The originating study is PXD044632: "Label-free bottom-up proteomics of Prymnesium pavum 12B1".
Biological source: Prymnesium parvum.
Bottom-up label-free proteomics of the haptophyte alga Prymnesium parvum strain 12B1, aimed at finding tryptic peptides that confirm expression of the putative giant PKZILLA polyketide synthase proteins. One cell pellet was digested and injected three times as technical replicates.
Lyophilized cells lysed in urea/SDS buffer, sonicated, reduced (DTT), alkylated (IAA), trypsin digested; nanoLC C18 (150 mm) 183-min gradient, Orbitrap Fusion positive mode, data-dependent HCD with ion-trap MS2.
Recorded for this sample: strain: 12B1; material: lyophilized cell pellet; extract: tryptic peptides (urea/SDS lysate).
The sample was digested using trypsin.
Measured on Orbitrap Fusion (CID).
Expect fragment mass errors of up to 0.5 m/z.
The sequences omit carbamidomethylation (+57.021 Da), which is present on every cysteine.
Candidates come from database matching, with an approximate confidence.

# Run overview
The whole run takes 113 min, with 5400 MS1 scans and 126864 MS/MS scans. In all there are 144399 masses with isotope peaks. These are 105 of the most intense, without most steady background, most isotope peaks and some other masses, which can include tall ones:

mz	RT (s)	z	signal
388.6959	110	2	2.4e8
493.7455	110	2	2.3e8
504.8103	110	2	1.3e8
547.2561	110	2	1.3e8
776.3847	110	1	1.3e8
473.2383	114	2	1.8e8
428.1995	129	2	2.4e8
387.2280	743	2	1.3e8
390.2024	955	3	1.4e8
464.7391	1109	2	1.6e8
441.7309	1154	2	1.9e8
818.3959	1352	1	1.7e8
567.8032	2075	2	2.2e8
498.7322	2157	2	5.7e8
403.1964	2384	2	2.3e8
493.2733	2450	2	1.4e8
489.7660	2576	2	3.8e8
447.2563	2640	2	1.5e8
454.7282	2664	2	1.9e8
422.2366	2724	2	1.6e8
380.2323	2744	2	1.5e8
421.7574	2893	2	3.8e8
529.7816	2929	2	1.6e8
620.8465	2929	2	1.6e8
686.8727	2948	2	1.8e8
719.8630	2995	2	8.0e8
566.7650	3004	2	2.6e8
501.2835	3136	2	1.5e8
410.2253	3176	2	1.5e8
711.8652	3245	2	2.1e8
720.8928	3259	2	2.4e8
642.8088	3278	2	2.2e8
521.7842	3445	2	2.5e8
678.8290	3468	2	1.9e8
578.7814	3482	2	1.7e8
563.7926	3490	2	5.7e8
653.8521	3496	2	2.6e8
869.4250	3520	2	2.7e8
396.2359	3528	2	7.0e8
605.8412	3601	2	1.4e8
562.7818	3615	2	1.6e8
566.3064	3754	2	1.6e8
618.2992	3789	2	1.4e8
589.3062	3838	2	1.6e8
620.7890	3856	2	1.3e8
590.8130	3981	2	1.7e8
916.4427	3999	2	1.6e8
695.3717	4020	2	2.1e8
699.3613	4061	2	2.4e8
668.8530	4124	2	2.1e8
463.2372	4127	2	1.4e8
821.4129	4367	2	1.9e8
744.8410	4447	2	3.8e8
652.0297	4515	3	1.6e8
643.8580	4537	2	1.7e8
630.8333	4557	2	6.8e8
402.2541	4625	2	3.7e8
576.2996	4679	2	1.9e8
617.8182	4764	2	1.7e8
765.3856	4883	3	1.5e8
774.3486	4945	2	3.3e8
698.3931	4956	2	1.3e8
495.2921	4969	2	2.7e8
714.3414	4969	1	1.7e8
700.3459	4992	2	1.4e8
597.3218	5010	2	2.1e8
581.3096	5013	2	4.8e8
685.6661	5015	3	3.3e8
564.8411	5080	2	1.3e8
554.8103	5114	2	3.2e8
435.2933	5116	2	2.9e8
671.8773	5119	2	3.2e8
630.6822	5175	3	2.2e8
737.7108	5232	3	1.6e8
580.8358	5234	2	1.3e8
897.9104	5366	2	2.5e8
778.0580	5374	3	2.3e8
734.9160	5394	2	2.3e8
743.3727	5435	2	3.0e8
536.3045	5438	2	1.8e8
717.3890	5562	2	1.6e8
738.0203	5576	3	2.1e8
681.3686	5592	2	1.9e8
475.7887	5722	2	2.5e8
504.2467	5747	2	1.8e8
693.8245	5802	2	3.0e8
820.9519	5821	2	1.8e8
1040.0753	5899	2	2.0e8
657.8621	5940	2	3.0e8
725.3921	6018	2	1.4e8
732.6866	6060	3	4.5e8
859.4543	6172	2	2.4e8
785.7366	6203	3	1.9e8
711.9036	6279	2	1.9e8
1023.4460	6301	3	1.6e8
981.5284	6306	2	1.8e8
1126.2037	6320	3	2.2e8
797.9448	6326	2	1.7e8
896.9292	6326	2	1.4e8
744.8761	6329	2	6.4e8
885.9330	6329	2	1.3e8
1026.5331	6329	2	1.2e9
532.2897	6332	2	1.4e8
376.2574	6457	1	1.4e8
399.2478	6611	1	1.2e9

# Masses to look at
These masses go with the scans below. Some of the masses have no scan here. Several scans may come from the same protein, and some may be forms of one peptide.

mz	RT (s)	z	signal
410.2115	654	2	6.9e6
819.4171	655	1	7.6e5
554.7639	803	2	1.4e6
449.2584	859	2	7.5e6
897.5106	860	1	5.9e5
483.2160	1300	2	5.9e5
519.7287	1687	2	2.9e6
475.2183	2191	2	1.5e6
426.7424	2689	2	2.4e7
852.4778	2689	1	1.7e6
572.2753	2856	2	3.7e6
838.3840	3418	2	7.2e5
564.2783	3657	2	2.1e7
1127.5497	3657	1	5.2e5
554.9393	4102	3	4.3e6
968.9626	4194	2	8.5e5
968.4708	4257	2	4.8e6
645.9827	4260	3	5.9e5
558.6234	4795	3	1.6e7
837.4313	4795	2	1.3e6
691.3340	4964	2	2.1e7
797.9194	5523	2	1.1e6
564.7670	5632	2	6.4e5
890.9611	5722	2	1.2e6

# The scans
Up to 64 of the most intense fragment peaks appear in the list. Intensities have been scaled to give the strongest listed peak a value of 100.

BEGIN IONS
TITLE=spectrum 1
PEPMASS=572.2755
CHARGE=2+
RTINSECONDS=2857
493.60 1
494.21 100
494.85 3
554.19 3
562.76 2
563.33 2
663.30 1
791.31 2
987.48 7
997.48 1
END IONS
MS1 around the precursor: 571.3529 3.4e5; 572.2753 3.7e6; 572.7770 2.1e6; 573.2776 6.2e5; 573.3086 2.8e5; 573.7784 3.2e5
Likeliest peptide: GVPVYM(+15.99)GYNK
Confidence: 90%
From: Gfo/Idh/MocA-like oxidoreductase N-terminal domain-containing protein (AB1Y20_012097, A0AB34IR29)
Ion assignments: 494.21 is y8^2+ | 563.33 is p-18^2+ | 663.30 is b6 | 791.31 is y6 | 987.48 is y8 | 997.48 is b9

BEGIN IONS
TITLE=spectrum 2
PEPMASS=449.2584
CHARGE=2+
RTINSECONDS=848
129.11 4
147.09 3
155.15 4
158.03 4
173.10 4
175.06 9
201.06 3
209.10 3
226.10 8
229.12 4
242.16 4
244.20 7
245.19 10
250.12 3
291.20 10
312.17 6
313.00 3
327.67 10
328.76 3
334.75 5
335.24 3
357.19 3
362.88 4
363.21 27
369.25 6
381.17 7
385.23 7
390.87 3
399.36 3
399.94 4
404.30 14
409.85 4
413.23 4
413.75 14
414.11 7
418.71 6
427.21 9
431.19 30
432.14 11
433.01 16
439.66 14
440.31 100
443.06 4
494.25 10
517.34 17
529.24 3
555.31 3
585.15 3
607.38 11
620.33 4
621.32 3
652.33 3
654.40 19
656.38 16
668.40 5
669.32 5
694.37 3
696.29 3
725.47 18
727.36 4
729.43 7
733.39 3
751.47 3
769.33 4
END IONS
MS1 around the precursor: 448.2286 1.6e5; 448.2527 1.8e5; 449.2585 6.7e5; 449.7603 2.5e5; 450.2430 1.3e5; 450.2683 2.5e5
Likeliest peptide: ATAHILSGK
Confidence: 99%
From: Gfo/Idh/MocA-like oxidoreductase N-terminal domain-containing protein (AB1Y20_012097, A0AB34IR29)
Ion assignments: 129.11 is y1-18 | 147.09 is y1 | 155.15 is b2-18 | 173.10 is b2 | 226.10 is b3-18 | 244.20 is b3 | 291.20 is y3 | 327.67 is y6^2+ | 363.21 is b4-18 or y7^2+ | 381.17 is b4 | 404.30 is y4 | 413.75 is y8^2+ | 440.31 is p-18^2+ | 494.25 is b5 | 517.34 is y5 | 607.38 is b6 | 654.40 is y6 | 694.37 is b7 | 725.47 is y7 | 733.39 is b8-18 | 751.47 is b8

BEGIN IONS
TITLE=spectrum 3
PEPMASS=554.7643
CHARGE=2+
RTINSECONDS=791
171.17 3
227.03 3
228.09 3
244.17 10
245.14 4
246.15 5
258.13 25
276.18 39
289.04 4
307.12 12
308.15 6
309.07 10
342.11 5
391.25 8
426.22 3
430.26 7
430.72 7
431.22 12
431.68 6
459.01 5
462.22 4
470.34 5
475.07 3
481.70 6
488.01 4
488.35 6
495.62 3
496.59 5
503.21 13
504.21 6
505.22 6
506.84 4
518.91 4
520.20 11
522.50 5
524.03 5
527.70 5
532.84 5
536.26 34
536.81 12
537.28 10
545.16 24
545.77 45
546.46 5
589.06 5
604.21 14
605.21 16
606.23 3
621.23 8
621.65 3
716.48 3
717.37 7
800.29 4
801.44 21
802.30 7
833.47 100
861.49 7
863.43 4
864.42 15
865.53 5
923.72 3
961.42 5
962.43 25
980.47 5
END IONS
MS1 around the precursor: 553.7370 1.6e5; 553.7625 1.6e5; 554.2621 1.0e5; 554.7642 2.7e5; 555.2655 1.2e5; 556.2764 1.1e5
Likeliest peptide: FRSETPDEK
Confidence: 99%
From: Gfo/Idh/MocA-like oxidoreductase N-terminal domain-containing protein (AB1Y20_012097, A0AB34IR29)
Ion assignments: 258.13 is y2-18 | 276.18 is y2 or a2 | 391.25 is y3 or b3 | 470.34 is y4-18 | 488.35 is y4 | 503.21 is b4-17 | 504.21 is b4-17 isotope | 520.20 is b4 | 545.77 is p-18^2+ | 604.21 is b5-17 | 621.23 is b5 | 833.47 is b7 | 961.42 is y8 | 962.43 is b8

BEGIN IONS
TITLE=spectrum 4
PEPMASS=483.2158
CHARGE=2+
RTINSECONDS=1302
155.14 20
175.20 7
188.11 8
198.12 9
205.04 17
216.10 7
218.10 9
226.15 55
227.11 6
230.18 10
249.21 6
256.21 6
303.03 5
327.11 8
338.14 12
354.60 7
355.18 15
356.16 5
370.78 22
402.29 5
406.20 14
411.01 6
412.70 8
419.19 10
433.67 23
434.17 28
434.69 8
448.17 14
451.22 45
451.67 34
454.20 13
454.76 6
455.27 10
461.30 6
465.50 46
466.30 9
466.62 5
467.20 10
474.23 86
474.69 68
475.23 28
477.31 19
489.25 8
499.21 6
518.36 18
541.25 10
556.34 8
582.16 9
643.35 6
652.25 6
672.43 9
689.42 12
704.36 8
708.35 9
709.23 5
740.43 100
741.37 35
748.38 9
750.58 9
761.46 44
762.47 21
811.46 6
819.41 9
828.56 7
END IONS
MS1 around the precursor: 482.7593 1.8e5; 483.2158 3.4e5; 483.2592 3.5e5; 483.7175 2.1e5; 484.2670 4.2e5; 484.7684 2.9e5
Likeliest peptide: GM(+15.99)GWYHAK
Confidence: 99%
From: Gfo/Idh/MocA-like oxidoreductase N-terminal domain-containing protein (AB1Y20_012097, A0AB34IR29)
Ion assignments: 205.04 is b2 | 218.10 is y2 | 338.14 is y3-17 | 355.18 is y3 | 356.16 is y3 isotope | 448.17 is b4 | 454.76 is y7^2+ | 474.23 is p-18^2+ | 518.36 is y4 | 704.36 is y5 | 748.38 is b6 | 761.46 is y6 | 762.47 is y6 isotope | 819.41 is b7

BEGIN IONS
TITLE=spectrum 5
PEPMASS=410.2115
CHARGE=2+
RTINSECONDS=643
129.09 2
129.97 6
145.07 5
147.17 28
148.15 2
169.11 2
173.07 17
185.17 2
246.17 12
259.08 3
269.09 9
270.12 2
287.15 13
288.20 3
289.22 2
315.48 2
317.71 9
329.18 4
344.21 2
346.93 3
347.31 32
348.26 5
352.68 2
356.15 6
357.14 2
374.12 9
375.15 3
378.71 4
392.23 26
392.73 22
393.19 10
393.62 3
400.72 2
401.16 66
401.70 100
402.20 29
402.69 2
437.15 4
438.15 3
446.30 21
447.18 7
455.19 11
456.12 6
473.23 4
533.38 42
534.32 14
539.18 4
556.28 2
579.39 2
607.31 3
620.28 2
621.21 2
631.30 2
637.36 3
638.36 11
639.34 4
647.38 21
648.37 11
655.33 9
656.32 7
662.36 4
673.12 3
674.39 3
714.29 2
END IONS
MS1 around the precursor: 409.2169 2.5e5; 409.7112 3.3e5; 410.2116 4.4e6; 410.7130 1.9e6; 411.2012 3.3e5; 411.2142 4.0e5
Likeliest peptide: DGNSVTVK
Confidence: 99%
From: Gfo/Idh/MocA-like oxidoreductase N-terminal domain-containing protein (AB1Y20_012097, A0AB34IR29)
Ion assignments: 129.09 is y1-18 | 145.07 is a2 | 147.17 is y1 | 173.07 is b2 | 246.17 is y2 | 259.08 is a3 | 269.09 is b3-18 | 287.15 is b3 | 329.18 is y3-18 | 347.31 is y3 | 356.15 is b4-18 | 374.12 is b4 | 375.15 is b4 isotope | 401.70 is p-18^2+ | 446.30 is y4 | 447.18 is y4 isotope | 455.19 is b5-18 | 473.23 is b5 | 533.38 is y5 | 534.32 is y5 isotope | 556.28 is b6-18 | 647.38 is y6 | 648.37 is y6 isotope | 655.33 is b7-18

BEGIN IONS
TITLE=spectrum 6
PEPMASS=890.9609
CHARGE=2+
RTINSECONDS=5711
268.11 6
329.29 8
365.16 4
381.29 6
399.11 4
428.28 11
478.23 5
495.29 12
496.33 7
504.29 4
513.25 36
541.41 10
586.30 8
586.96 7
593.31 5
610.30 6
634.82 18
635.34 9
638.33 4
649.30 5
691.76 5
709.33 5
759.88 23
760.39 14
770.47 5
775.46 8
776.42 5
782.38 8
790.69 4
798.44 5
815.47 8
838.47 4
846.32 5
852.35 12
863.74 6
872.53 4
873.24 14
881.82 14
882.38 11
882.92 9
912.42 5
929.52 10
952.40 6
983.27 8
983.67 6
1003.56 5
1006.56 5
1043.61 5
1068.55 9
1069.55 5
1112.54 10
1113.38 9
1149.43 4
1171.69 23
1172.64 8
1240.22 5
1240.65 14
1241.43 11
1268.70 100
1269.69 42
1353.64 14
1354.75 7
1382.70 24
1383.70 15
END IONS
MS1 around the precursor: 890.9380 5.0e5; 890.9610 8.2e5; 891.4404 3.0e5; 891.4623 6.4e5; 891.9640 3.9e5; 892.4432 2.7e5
Likeliest peptide: no peptide assigned

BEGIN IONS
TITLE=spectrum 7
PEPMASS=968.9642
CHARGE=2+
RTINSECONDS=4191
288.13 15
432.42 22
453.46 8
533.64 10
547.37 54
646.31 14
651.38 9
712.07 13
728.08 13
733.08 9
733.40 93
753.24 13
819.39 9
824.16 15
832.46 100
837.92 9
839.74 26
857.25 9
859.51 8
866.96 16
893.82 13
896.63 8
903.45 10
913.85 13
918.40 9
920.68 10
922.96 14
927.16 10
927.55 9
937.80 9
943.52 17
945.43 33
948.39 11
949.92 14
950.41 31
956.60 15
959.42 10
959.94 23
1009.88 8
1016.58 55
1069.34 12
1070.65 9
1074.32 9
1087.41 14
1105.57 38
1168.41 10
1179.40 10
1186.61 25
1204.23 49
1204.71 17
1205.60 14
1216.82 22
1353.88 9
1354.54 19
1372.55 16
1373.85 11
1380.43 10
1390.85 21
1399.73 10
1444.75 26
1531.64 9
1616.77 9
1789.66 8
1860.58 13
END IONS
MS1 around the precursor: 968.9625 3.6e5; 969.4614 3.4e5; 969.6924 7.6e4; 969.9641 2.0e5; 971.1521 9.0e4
Likeliest peptide: CGSTSGGNSIAIVSVN(+0.98)GVEK
Confidence: 95%
From: Gfo/Idh/MocA-like oxidoreductase N-terminal domain-containing protein (AB1Y20_012097, A0AB34IR29)
Ion assignments: 432.42 is y4 | 547.37 is y5 | 646.31 is y6 | 733.40 is y7 | 832.46 is y8 | 903.45 is b10-18 | 927.55 is y9-18 | 945.43 is y9 | 959.94 is p-18^2+ | 1016.58 is y10 | 1087.41 is b12-18 | 1105.57 is b12 | 1186.61 is b13-18 | 1204.71 is b13 | 1205.60 is b13 isotope | 1216.82 is y12 | 1372.55 is b15-18 | 1390.85 is b15 | 1444.75 is y15 | 1531.64 is y16

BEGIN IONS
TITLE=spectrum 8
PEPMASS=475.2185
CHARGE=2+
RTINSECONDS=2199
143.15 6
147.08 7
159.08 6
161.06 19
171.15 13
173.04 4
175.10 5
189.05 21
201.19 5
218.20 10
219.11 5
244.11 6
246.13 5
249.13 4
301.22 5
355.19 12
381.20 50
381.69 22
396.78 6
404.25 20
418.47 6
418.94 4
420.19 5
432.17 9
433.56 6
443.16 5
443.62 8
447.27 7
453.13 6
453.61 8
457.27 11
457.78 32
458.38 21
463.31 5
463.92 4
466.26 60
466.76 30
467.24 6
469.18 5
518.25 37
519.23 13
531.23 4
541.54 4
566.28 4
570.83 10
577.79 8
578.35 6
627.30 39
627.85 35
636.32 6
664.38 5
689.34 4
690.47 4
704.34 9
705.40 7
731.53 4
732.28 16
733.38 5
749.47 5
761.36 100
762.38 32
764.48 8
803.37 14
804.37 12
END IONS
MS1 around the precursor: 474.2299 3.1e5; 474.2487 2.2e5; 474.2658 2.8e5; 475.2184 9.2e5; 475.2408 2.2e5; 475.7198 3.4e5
Against scan 4, this peptide measures about 15.99 Da lighter. The peaks in common include scan 4's y2, y3, y4, y5 and y6. Shifted by that mass: that scan's b2 to 189.05, b4 to 432.17, b6 to 732.28, b7 to 803.37.
Likeliest peptide: GMGWYHAK
Confidence: 99%
From: Gfo/Idh/MocA-like oxidoreductase N-terminal domain-containing protein (AB1Y20_012097, A0AB34IR29)
Ion assignments: 147.08 is y1 | 159.08 is immonium W | 161.06 is a2 | 171.15 is b2-18 | 189.05 is b2 | 201.19 is y2-17 | 218.20 is y2 | 246.13 is b3 | 355.19 is y3 | 381.20 is y6^2+ | 432.17 is b4 | 466.26 is p-18^2+ | 518.25 is y4 | 519.23 is y4 isotope | 704.34 is y5 | 732.28 is b6 | 733.38 is b6 isotope | 761.36 is y6 | 762.38 is y6 isotope | 803.37 is b7

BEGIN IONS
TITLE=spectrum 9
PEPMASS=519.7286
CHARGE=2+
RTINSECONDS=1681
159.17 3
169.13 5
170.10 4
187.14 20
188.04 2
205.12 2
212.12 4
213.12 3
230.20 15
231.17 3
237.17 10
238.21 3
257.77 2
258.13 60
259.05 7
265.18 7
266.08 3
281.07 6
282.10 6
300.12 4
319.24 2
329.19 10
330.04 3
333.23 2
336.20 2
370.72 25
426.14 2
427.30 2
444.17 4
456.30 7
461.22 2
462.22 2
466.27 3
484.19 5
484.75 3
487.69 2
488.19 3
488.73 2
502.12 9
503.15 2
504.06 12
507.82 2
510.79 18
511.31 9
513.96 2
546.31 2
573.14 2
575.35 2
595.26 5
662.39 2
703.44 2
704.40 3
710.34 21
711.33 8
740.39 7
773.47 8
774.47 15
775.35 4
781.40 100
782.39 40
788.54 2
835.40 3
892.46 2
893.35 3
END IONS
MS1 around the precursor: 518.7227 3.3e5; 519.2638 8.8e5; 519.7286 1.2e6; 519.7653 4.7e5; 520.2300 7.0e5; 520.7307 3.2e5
Likeliest peptide: AWADEM(+15.99)TAK
Confidence: 99%
From: Gfo/Idh/MocA-like oxidoreductase N-terminal domain-containing protein (AB1Y20_012097, A0AB34IR29)
Ion assignments: 159.17 is immonium W | 230.20 is a2 | 258.13 is b2 | 319.24 is y3 | 329.19 is b3 | 426.14 is b4-18 | 444.17 is b4 | 466.27 is y4 | 484.19 is y8^2+ | 510.79 is p-18^2+ | 595.26 is y5 | 710.34 is y6 | 711.33 is y6 isotope | 781.40 is y7 | 782.39 is y7 isotope | 892.46 is b8

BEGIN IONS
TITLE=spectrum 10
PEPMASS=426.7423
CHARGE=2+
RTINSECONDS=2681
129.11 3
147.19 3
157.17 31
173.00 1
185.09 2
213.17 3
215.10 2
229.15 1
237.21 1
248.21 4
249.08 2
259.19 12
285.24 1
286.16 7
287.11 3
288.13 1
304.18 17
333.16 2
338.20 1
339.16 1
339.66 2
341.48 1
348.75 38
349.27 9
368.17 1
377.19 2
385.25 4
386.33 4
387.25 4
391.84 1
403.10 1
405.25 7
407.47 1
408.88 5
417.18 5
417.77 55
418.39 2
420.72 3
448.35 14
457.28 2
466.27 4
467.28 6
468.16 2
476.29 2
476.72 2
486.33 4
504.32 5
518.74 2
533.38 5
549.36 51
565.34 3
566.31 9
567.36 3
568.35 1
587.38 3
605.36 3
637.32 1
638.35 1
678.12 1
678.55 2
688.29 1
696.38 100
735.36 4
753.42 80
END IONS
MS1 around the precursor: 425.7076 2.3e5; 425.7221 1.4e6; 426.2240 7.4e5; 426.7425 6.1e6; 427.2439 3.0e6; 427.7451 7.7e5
Likeliest peptide: VGFTVTTK
Confidence: 99%
From: Gfo/Idh/MocA-like oxidoreductase N-terminal domain-containing protein (AB1Y20_012097, A0AB34IR29)
Ion assignments: 147.19 is y1 | 157.17 is b2 | 248.21 is y2 | 286.16 is b3-18 | 304.18 is b3 | 348.75 is y6^2+ | 349.27 is y3 | 405.25 is b4 | 417.77 is p-18^2+ | 448.35 is y4 | 486.33 is b5-18 | 504.32 is b5 | 549.36 is y5 | 587.38 is b6-18 | 605.36 is b6 | 696.38 is y6 | 735.36 is y7-18 | 753.42 is y7

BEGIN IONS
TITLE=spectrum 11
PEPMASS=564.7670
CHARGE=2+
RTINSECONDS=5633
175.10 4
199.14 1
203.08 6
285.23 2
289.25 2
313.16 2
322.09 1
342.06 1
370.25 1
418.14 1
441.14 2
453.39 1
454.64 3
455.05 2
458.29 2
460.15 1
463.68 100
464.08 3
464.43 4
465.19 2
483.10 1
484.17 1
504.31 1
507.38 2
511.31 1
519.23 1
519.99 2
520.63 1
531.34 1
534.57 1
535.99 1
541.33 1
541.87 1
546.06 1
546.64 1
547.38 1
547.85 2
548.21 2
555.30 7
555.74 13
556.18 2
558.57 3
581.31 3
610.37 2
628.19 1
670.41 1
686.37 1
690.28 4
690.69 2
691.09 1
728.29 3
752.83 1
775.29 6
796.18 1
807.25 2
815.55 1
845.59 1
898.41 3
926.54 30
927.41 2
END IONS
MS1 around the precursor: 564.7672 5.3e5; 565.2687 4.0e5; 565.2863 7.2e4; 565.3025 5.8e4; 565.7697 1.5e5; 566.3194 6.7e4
Likeliest peptide: AMPTFQMFR
Confidence: 99%
From: Thioredoxin domain-containing protein (AB1Y20_017319, A0AB34JM49)
Ion assignments: 203.08 is b2 | 463.68 is y7^2+ | 555.74 is p-18^2+ | 581.31 is y4 | 728.29 is y5 | 926.54 is y7 | 927.41 is y7 isotope

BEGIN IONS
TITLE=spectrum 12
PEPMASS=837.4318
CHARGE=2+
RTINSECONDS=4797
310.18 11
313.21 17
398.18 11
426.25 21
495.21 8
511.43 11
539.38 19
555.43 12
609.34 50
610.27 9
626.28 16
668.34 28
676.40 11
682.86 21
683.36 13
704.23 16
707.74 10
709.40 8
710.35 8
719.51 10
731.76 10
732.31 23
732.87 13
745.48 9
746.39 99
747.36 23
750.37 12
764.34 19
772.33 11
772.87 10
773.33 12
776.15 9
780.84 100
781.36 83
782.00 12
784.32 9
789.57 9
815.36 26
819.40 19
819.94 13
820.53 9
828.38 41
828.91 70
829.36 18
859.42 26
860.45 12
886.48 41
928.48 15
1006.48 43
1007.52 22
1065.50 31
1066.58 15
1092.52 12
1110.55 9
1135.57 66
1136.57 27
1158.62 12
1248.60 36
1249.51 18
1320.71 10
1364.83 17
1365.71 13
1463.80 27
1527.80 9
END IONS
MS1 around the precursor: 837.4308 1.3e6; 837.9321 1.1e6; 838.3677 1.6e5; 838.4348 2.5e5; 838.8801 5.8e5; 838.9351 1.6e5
Likeliest peptide: IPGSAIEFIHNNAYK
Confidence: 99%
From: Gfo/Idh/MocA-like oxidoreductase N-terminal domain-containing protein (AB1Y20_012097, A0AB34IR29)
Ion assignments: 310.18 is y2 | 398.18 is a5 | 426.25 is b5 | 495.21 is y4 | 539.38 is b6 | 609.34 is y5 | 610.27 is y5 isotope | 668.34 is b7 | 682.86 is b13^2+ | 732.31 is y13^2+ | 746.39 is y6 | 747.36 is y6 isotope | 764.34 is b14^2+ | 780.84 is y14^2+ | 815.36 is b8 | 828.91 is p-18^2+ | 859.42 is y7 | 860.45 is y7 isotope | 928.48 is b9 | 1006.48 is y8 | 1007.52 is y8 isotope | 1065.50 is b10 | 1066.58 is b10 isotope | 1135.57 is y9 | 1136.57 is y9 isotope | 1248.60 is y10 | 1249.51 is y10 isotope | 1364.83 is b13 | 1365.71 is b13 isotope | 1463.80 is y13 | 1527.80 is b14

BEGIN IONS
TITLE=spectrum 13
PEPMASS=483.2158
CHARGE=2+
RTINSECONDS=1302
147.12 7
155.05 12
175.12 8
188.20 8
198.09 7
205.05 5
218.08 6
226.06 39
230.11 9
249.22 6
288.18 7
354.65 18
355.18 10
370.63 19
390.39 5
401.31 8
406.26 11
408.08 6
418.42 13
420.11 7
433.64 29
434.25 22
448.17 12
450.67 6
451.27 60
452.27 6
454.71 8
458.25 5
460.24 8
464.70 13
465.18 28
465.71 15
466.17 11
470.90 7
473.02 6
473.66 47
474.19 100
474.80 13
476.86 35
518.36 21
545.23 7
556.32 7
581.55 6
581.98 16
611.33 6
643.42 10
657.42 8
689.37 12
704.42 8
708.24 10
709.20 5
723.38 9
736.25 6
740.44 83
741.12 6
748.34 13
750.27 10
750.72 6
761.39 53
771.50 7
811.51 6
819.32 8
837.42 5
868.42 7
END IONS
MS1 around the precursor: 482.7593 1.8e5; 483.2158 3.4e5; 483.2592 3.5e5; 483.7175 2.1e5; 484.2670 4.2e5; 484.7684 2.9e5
The same precursor as scan 4 and at about the same time. Recurring here: scan 4's b6, b7, y2, y3, y4, y5, y6 and y7^2+.
Likeliest peptide: GM(+15.99)GWYHAK
Confidence: 99%
From: Gfo/Idh/MocA-like oxidoreductase N-terminal domain-containing protein (AB1Y20_012097, A0AB34IR29)
Ion assignments: 147.12 is y1 | 205.05 is b2 | 218.08 is y2 | 355.18 is y3 | 448.17 is b4 | 454.71 is y7^2+ | 474.19 is p-18^2+ | 518.36 is y4 | 611.33 is b5 | 704.42 is y5 | 748.34 is b6 | 761.39 is y6 | 819.32 is b7

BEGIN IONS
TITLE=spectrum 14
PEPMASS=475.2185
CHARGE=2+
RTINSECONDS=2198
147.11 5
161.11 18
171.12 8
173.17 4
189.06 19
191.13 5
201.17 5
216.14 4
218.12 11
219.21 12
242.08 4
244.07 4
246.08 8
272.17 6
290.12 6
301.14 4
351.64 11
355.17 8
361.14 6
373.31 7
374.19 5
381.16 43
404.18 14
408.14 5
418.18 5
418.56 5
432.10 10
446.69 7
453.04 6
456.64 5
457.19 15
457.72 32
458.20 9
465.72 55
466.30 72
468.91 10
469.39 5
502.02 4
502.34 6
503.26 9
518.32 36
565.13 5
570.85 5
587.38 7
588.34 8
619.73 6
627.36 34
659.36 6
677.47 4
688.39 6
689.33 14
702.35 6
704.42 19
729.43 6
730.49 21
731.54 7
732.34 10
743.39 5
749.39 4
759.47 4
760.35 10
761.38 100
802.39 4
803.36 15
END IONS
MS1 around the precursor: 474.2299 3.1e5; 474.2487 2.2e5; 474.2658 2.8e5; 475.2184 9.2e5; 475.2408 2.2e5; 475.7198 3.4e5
The same precursor as scan 8 and at about the same time. Shared peaks include scan 8's b6, b7, y1, y3, y4, y5, y6 and y6^2+.
Likeliest peptide: GMGWYHAK
Confidence: 99%
From: Gfo/Idh/MocA-like oxidoreductase N-terminal domain-containing protein (AB1Y20_012097, A0AB34IR29)
Ion assignments: 147.11 is y1 | 161.11 is a2 | 171.12 is b2-18 | 189.06 is b2 | 201.17 is y2-17 | 218.12 is y2 or a3 | 246.08 is b3 | 355.17 is y3 | 381.16 is y6^2+ | 404.18 is a4 | 432.10 is b4 | 446.69 is y7^2+ | 466.30 is p-18^2+ | 518.32 is y4 | 704.42 is y5 | 732.34 is b6 | 743.39 is y6-18 | 761.38 is y6 | 803.36 is b7

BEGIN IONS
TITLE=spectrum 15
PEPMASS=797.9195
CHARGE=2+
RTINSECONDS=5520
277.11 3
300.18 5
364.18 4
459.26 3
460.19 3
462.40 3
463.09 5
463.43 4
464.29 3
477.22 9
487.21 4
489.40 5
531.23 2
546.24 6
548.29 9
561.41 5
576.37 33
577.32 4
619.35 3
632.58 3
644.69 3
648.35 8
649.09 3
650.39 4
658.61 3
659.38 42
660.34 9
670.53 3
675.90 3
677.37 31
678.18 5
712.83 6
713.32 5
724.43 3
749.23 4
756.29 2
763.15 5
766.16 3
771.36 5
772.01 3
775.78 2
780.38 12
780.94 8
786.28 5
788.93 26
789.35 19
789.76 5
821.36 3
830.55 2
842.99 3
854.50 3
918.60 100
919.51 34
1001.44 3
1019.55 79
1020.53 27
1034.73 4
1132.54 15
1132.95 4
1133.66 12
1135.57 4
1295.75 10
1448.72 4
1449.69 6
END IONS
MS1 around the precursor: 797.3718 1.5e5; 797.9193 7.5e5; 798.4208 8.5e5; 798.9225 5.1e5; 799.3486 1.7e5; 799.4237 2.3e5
Likeliest peptide: VAEYLTPM(+15.99)LTEALK
Confidence: 99%
From: Gfo/Idh/MocA-like oxidoreductase N-terminal domain-containing protein (AB1Y20_012097, A0AB34IR29)
Ion assignments: 300.18 is b3 | 548.29 is a5 | 561.41 is y5 | 576.37 is b5 | 577.32 is b5 isotope | 648.35 is y11^2+ | 659.38 is b6-18 | 660.34 is b6-18 isotope | 677.37 is b6 | 678.18 is b6 isotope | 788.93 is p-18^2+ | 918.60 is y8 | 919.51 is y8 isotope | 1019.55 is y9 | 1020.53 is y9 isotope | 1132.54 is y10 | 1135.57 is b10 | 1295.75 is y11 | 1448.72 is b13

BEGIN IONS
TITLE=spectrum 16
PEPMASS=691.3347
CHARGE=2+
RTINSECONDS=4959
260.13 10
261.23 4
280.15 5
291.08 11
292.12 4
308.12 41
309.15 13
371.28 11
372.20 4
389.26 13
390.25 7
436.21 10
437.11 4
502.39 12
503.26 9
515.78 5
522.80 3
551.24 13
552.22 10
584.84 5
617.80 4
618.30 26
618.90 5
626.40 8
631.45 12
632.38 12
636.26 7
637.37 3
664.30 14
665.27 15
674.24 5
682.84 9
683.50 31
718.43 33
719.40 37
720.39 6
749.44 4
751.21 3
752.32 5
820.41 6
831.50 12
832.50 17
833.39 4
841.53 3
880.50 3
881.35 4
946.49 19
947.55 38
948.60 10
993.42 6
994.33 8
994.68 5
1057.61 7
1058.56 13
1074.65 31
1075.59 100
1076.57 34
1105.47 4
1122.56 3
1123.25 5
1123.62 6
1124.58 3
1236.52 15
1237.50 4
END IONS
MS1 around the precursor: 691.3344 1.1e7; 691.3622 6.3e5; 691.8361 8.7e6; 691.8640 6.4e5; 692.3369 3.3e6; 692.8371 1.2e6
Likeliest peptide: FCQDLSEIEIK
Confidence: 99%
From: Gfo/Idh/MocA-like oxidoreductase N-terminal domain-containing protein (AB1Y20_012097, A0AB34IR29)
Ion assignments: 260.13 is y2 | 280.15 is a2 | 291.08 is b2-17 | 308.12 is b2 | 371.28 is y3-18 | 389.26 is y3 | 436.21 is b3 | 502.39 is y4 | 551.24 is b4 | 618.30 is y10^2+ | 631.45 is y5 | 636.26 is a5 | 664.30 is b5 | 718.43 is y6 | 751.21 is b6 | 831.50 is y7 | 880.50 is b7 | 946.49 is y8 | 993.42 is b8 | 1057.61 is y9-17 | 1074.65 is y9 | 1105.47 is b9-17 | 1122.56 is b9

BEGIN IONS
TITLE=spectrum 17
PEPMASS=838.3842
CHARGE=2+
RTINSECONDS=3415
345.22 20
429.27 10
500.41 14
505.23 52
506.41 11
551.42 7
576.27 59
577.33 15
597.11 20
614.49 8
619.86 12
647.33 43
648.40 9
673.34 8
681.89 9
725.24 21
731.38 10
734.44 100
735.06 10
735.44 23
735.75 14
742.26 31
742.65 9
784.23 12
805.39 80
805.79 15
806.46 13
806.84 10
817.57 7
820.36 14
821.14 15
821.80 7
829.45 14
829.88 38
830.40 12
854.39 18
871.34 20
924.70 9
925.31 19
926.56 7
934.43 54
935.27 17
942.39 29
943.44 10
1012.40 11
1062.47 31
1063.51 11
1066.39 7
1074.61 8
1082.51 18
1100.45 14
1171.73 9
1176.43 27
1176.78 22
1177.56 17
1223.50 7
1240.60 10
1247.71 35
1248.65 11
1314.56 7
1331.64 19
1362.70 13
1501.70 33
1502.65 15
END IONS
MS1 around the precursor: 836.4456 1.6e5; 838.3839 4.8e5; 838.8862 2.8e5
Likeliest peptide: VDVDANQEASAACGIR
Confidence: 99%
From: Thioredoxin domain-containing protein (AB1Y20_017319, A0AB34JM49)
Ion assignments: 345.22 is y3 | 429.27 is b4 | 505.23 is y4 | 506.41 is y4 isotope | 576.27 is y5 | 577.33 is y5 isotope | 647.33 is y6 | 648.40 is y6 isotope | 681.89 is y13^2+ | 725.24 is b7-17 | 731.38 is y14^2+ | 734.44 is y7 | 742.26 is b7 | 805.39 is y8 | 829.45 is p-18^2+ | 854.39 is b8-17 | 871.34 is b8 | 925.31 is b9-17 | 934.43 is y9 | 935.27 is y9 isotope | 942.39 is b9 | 943.44 is b9 isotope | 1012.40 is b10-17 | 1062.47 is y10 | 1063.51 is y10 isotope | 1082.51 is b11-18 | 1100.45 is b11 | 1176.43 is y11 | 1247.71 is y12 | 1248.65 is y12 isotope | 1314.56 is b13-17 | 1331.64 is b13 | 1362.70 is y13 | 1501.70 is b15 | 1502.65 is b15 isotope

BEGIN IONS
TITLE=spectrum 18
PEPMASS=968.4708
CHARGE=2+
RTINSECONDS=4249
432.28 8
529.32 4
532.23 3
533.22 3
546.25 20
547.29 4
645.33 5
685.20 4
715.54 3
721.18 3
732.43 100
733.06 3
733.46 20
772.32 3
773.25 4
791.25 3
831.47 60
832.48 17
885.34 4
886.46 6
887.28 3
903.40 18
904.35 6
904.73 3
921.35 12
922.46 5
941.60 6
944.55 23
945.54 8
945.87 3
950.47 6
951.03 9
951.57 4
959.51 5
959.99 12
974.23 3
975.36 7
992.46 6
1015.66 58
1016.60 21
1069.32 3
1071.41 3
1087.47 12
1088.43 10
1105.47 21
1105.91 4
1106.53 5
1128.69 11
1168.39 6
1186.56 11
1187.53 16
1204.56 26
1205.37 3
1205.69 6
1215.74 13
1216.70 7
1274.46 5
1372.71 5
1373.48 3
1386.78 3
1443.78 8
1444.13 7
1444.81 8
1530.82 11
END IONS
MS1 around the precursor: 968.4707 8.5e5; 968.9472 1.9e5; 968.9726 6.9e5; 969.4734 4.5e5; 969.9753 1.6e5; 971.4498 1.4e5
Against scan 7, the neutral mass is about 0.99 Da lighter. The peaks in common include scan 7's b12, b13 and y4.
Likeliest peptide: CGSTSGGNSIAIVSVNGVEK
Confidence: 99%
From: Gfo/Idh/MocA-like oxidoreductase N-terminal domain-containing protein (AB1Y20_012097, A0AB34IR29)
Ion assignments: 432.28 is y4 | 529.32 is y5-17 | 532.23 is b6-18 | 546.25 is y5 | 547.29 is y5 isotope | 645.33 is y6 | 721.18 is b8 | 732.43 is y7 | 791.25 is b9-17 | 831.47 is y8 | 832.48 is y8 isotope | 903.40 is b10-18 | 921.35 is b10 | 922.46 is b10 isotope | 944.55 is y9 | 945.54 is y9 isotope | 959.51 is p-18^2+ | 975.36 is b11-17 | 992.46 is b11 | 1015.66 is y10 | 1016.60 is y10 isotope | 1087.47 is b12-18 | 1105.47 is b12 | 1128.69 is y11 | 1186.56 is b13-18 | 1187.53 is b13-17 | 1204.56 is b13 | 1205.37 is b13 isotope | 1215.74 is y12 | 1216.70 is y12 isotope | 1372.71 is b15-18 | 1386.78 is y14 | 1443.78 is y15 | 1530.82 is y16

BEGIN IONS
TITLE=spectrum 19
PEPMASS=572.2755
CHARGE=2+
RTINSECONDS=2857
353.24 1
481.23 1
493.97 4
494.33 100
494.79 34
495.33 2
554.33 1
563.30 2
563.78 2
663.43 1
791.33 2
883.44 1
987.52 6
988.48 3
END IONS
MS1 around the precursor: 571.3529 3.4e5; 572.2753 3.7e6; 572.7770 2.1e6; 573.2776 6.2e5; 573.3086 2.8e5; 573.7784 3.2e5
Same precursor as scan 1 and at about the same time. The peaks in common include that scan's b6, y6, y8 and y8^2+.
Likeliest peptide: GVPVYM(+15.99)GYNK
Confidence: 90%
From: Gfo/Idh/MocA-like oxidoreductase N-terminal domain-containing protein (AB1Y20_012097, A0AB34IR29)
Ion assignments: 353.24 is b4 | 481.23 is y4 | 494.33 is y8^2+ | 563.30 is p-18^2+ | 663.43 is b6 | 791.33 is y6 | 883.44 is b8 | 987.52 is y8 | 988.48 is y8 isotope

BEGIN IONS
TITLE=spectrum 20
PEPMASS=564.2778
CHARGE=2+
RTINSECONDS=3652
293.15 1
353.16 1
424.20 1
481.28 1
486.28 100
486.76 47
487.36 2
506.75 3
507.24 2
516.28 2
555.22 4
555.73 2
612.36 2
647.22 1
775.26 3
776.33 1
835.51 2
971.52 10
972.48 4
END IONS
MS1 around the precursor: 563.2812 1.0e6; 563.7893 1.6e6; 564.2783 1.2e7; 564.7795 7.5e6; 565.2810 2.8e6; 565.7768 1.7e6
Relative to scan 1, the neutral mass is about 16.00 Da lighter. Moved by the same mass, divided by the ion's charge: that scan's b6 to 647.22, y6 to 775.26, y8 to 971.52, y8^2+ to 486.28.
Likeliest peptide: GVPVYMGYNK
Confidence: 99%
From: Gfo/Idh/MocA-like oxidoreductase N-terminal domain-containing protein (AB1Y20_012097, A0AB34IR29)
Ion assignments: 353.16 is b4 | 424.20 is y3 | 481.28 is y4 | 486.28 is y8^2+ | 516.28 is b5 | 555.22 is p-18^2+ | 612.36 is y5 | 647.22 is b6 | 775.26 is y6 | 776.33 is y6 isotope | 971.52 is y8 | 972.48 is y8 isotope

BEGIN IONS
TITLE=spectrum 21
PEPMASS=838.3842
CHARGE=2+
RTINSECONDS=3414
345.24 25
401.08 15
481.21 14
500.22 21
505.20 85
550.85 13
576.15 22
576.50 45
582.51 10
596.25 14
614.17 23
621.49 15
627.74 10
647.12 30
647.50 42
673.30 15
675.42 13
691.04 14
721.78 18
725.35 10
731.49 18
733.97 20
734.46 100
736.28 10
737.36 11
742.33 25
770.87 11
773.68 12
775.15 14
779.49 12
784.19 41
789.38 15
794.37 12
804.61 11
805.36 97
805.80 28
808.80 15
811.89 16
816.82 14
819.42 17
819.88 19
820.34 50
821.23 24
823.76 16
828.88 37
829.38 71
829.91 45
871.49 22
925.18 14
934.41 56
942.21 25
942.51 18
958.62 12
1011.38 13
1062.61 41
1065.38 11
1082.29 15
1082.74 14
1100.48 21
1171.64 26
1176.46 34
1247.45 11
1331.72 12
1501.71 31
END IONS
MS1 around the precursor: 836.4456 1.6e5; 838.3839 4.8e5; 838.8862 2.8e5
The same precursor as scan 17 and at about the same time. Recurring here: scan 17's y6, y7, y8, y9, y10, y11, y12 and y14^2+.
Likeliest peptide: VDVDANQEASAACGIR
Confidence: 99%
From: Thioredoxin domain-containing protein (AB1Y20_017319, A0AB34JM49)
Ion assignments: 345.24 is y3 | 401.08 is a4 | 500.22 is b5 | 505.20 is y4 | 576.50 is y5 | 596.25 is b6-18 | 614.17 is b6 | 647.50 is y6 | 725.35 is b7-17 | 731.49 is y14^2+ | 734.46 is y7 | 742.33 is b7 | 805.36 is y8 | 829.38 is p-18^2+ | 871.49 is b8 | 934.41 is y9 | 942.51 is b9 | 1011.38 is b10-18 | 1062.61 is y10 | 1100.48 is b11 | 1171.64 is b12 | 1176.46 is y11 | 1247.45 is y12 | 1331.72 is b13 | 1501.71 is b15

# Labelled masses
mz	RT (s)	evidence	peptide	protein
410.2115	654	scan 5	DGNSVTVK	Gfo/Idh/MocA-like oxidoreductase N-terminal domain-containing protein (A0AB34IR29)
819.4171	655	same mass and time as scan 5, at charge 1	DGNSVTVK	Gfo/Idh/MocA-like oxidoreductase N-terminal domain-containing protein (A0AB34IR29)
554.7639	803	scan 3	FRSETPDEK	Gfo/Idh/MocA-like oxidoreductase N-terminal domain-containing protein (A0AB34IR29)
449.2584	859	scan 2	ATAHILSGK	Gfo/Idh/MocA-like oxidoreductase N-terminal domain-containing protein (A0AB34IR29)
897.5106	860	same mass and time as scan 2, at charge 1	ATAHILSGK	Gfo/Idh/MocA-like oxidoreductase N-terminal domain-containing protein (A0AB34IR29)
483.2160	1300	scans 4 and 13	GM(+15.99)GWYHAK	Gfo/Idh/MocA-like oxidoreductase N-terminal domain-containing protein (A0AB34IR29)
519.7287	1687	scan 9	AWADEM(+15.99)TAK	Gfo/Idh/MocA-like oxidoreductase N-terminal domain-containing protein (A0AB34IR29)
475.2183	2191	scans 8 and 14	GMGWYHAK	Gfo/Idh/MocA-like oxidoreductase N-terminal domain-containing protein (A0AB34IR29)
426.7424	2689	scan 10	VGFTVTTK	Gfo/Idh/MocA-like oxidoreductase N-terminal domain-containing protein (A0AB34IR29)
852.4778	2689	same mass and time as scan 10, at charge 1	VGFTVTTK	Gfo/Idh/MocA-like oxidoreductase N-terminal domain-containing protein (A0AB34IR29)
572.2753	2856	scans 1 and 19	GVPVYM(+15.99)GYNK	Gfo/Idh/MocA-like oxidoreductase N-terminal domain-containing protein (A0AB34IR29)
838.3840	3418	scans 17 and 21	VDVDANQEASAACGIR	Thioredoxin domain-containing protein (A0AB34JM49)
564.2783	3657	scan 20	GVPVYMGYNK	Gfo/Idh/MocA-like oxidoreductase N-terminal domain-containing protein (A0AB34IR29)
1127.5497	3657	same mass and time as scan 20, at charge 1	GVPVYMGYNK	Gfo/Idh/MocA-like oxidoreductase N-terminal domain-containing protein (A0AB34IR29)
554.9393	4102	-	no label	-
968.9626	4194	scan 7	CGSTSGGNSIAIVSVN(+0.98)GVEK	Gfo/Idh/MocA-like oxidoreductase N-terminal domain-containing protein (A0AB34IR29)
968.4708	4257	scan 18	CGSTSGGNSIAIVSVNGVEK	Gfo/Idh/MocA-like oxidoreductase N-terminal domain-containing protein (A0AB34IR29)
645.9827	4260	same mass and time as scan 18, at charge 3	CGSTSGGNSIAIVSVNGVEK	Gfo/Idh/MocA-like oxidoreductase N-terminal domain-containing protein (A0AB34IR29)
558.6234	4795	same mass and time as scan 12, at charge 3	IPGSAIEFIHNNAYK	Gfo/Idh/MocA-like oxidoreductase N-terminal domain-containing protein (A0AB34IR29)
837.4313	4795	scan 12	IPGSAIEFIHNNAYK	Gfo/Idh/MocA-like oxidoreductase N-terminal domain-containing protein (A0AB34IR29)
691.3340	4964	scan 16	FCQDLSEIEIK	Gfo/Idh/MocA-like oxidoreductase N-terminal domain-containing protein (A0AB34IR29)
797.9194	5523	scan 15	VAEYLTPM(+15.99)LTEALK	Gfo/Idh/MocA-like oxidoreductase N-terminal domain-containing protein (A0AB34IR29)
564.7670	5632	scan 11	AMPTFQMFR	Thioredoxin domain-containing protein (A0AB34JM49)
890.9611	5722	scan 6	no label	-

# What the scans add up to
- Scans 1, 2, 3, 4, 5, 7, 8, 9, 10, 12, 13, 14, 15, 16, 18, 19 and 20: 11 peptides of Gfo/Idh/MocA-like oxidoreductase N-terminal domain-containing protein (AB1Y20_012097, A0AB34IR29). These scans cover residues 80-87, 122-130, 135-145, 198-207, 223-237, 304-319, 323-351, 384-392 and 411-424 of its 425 residues.
- Scans 11, 17 and 21: 2 peptides of Thioredoxin domain-containing protein (AB1Y20_017319, A0AB34JM49). These scans cover residues 63-87 of its 279 residues.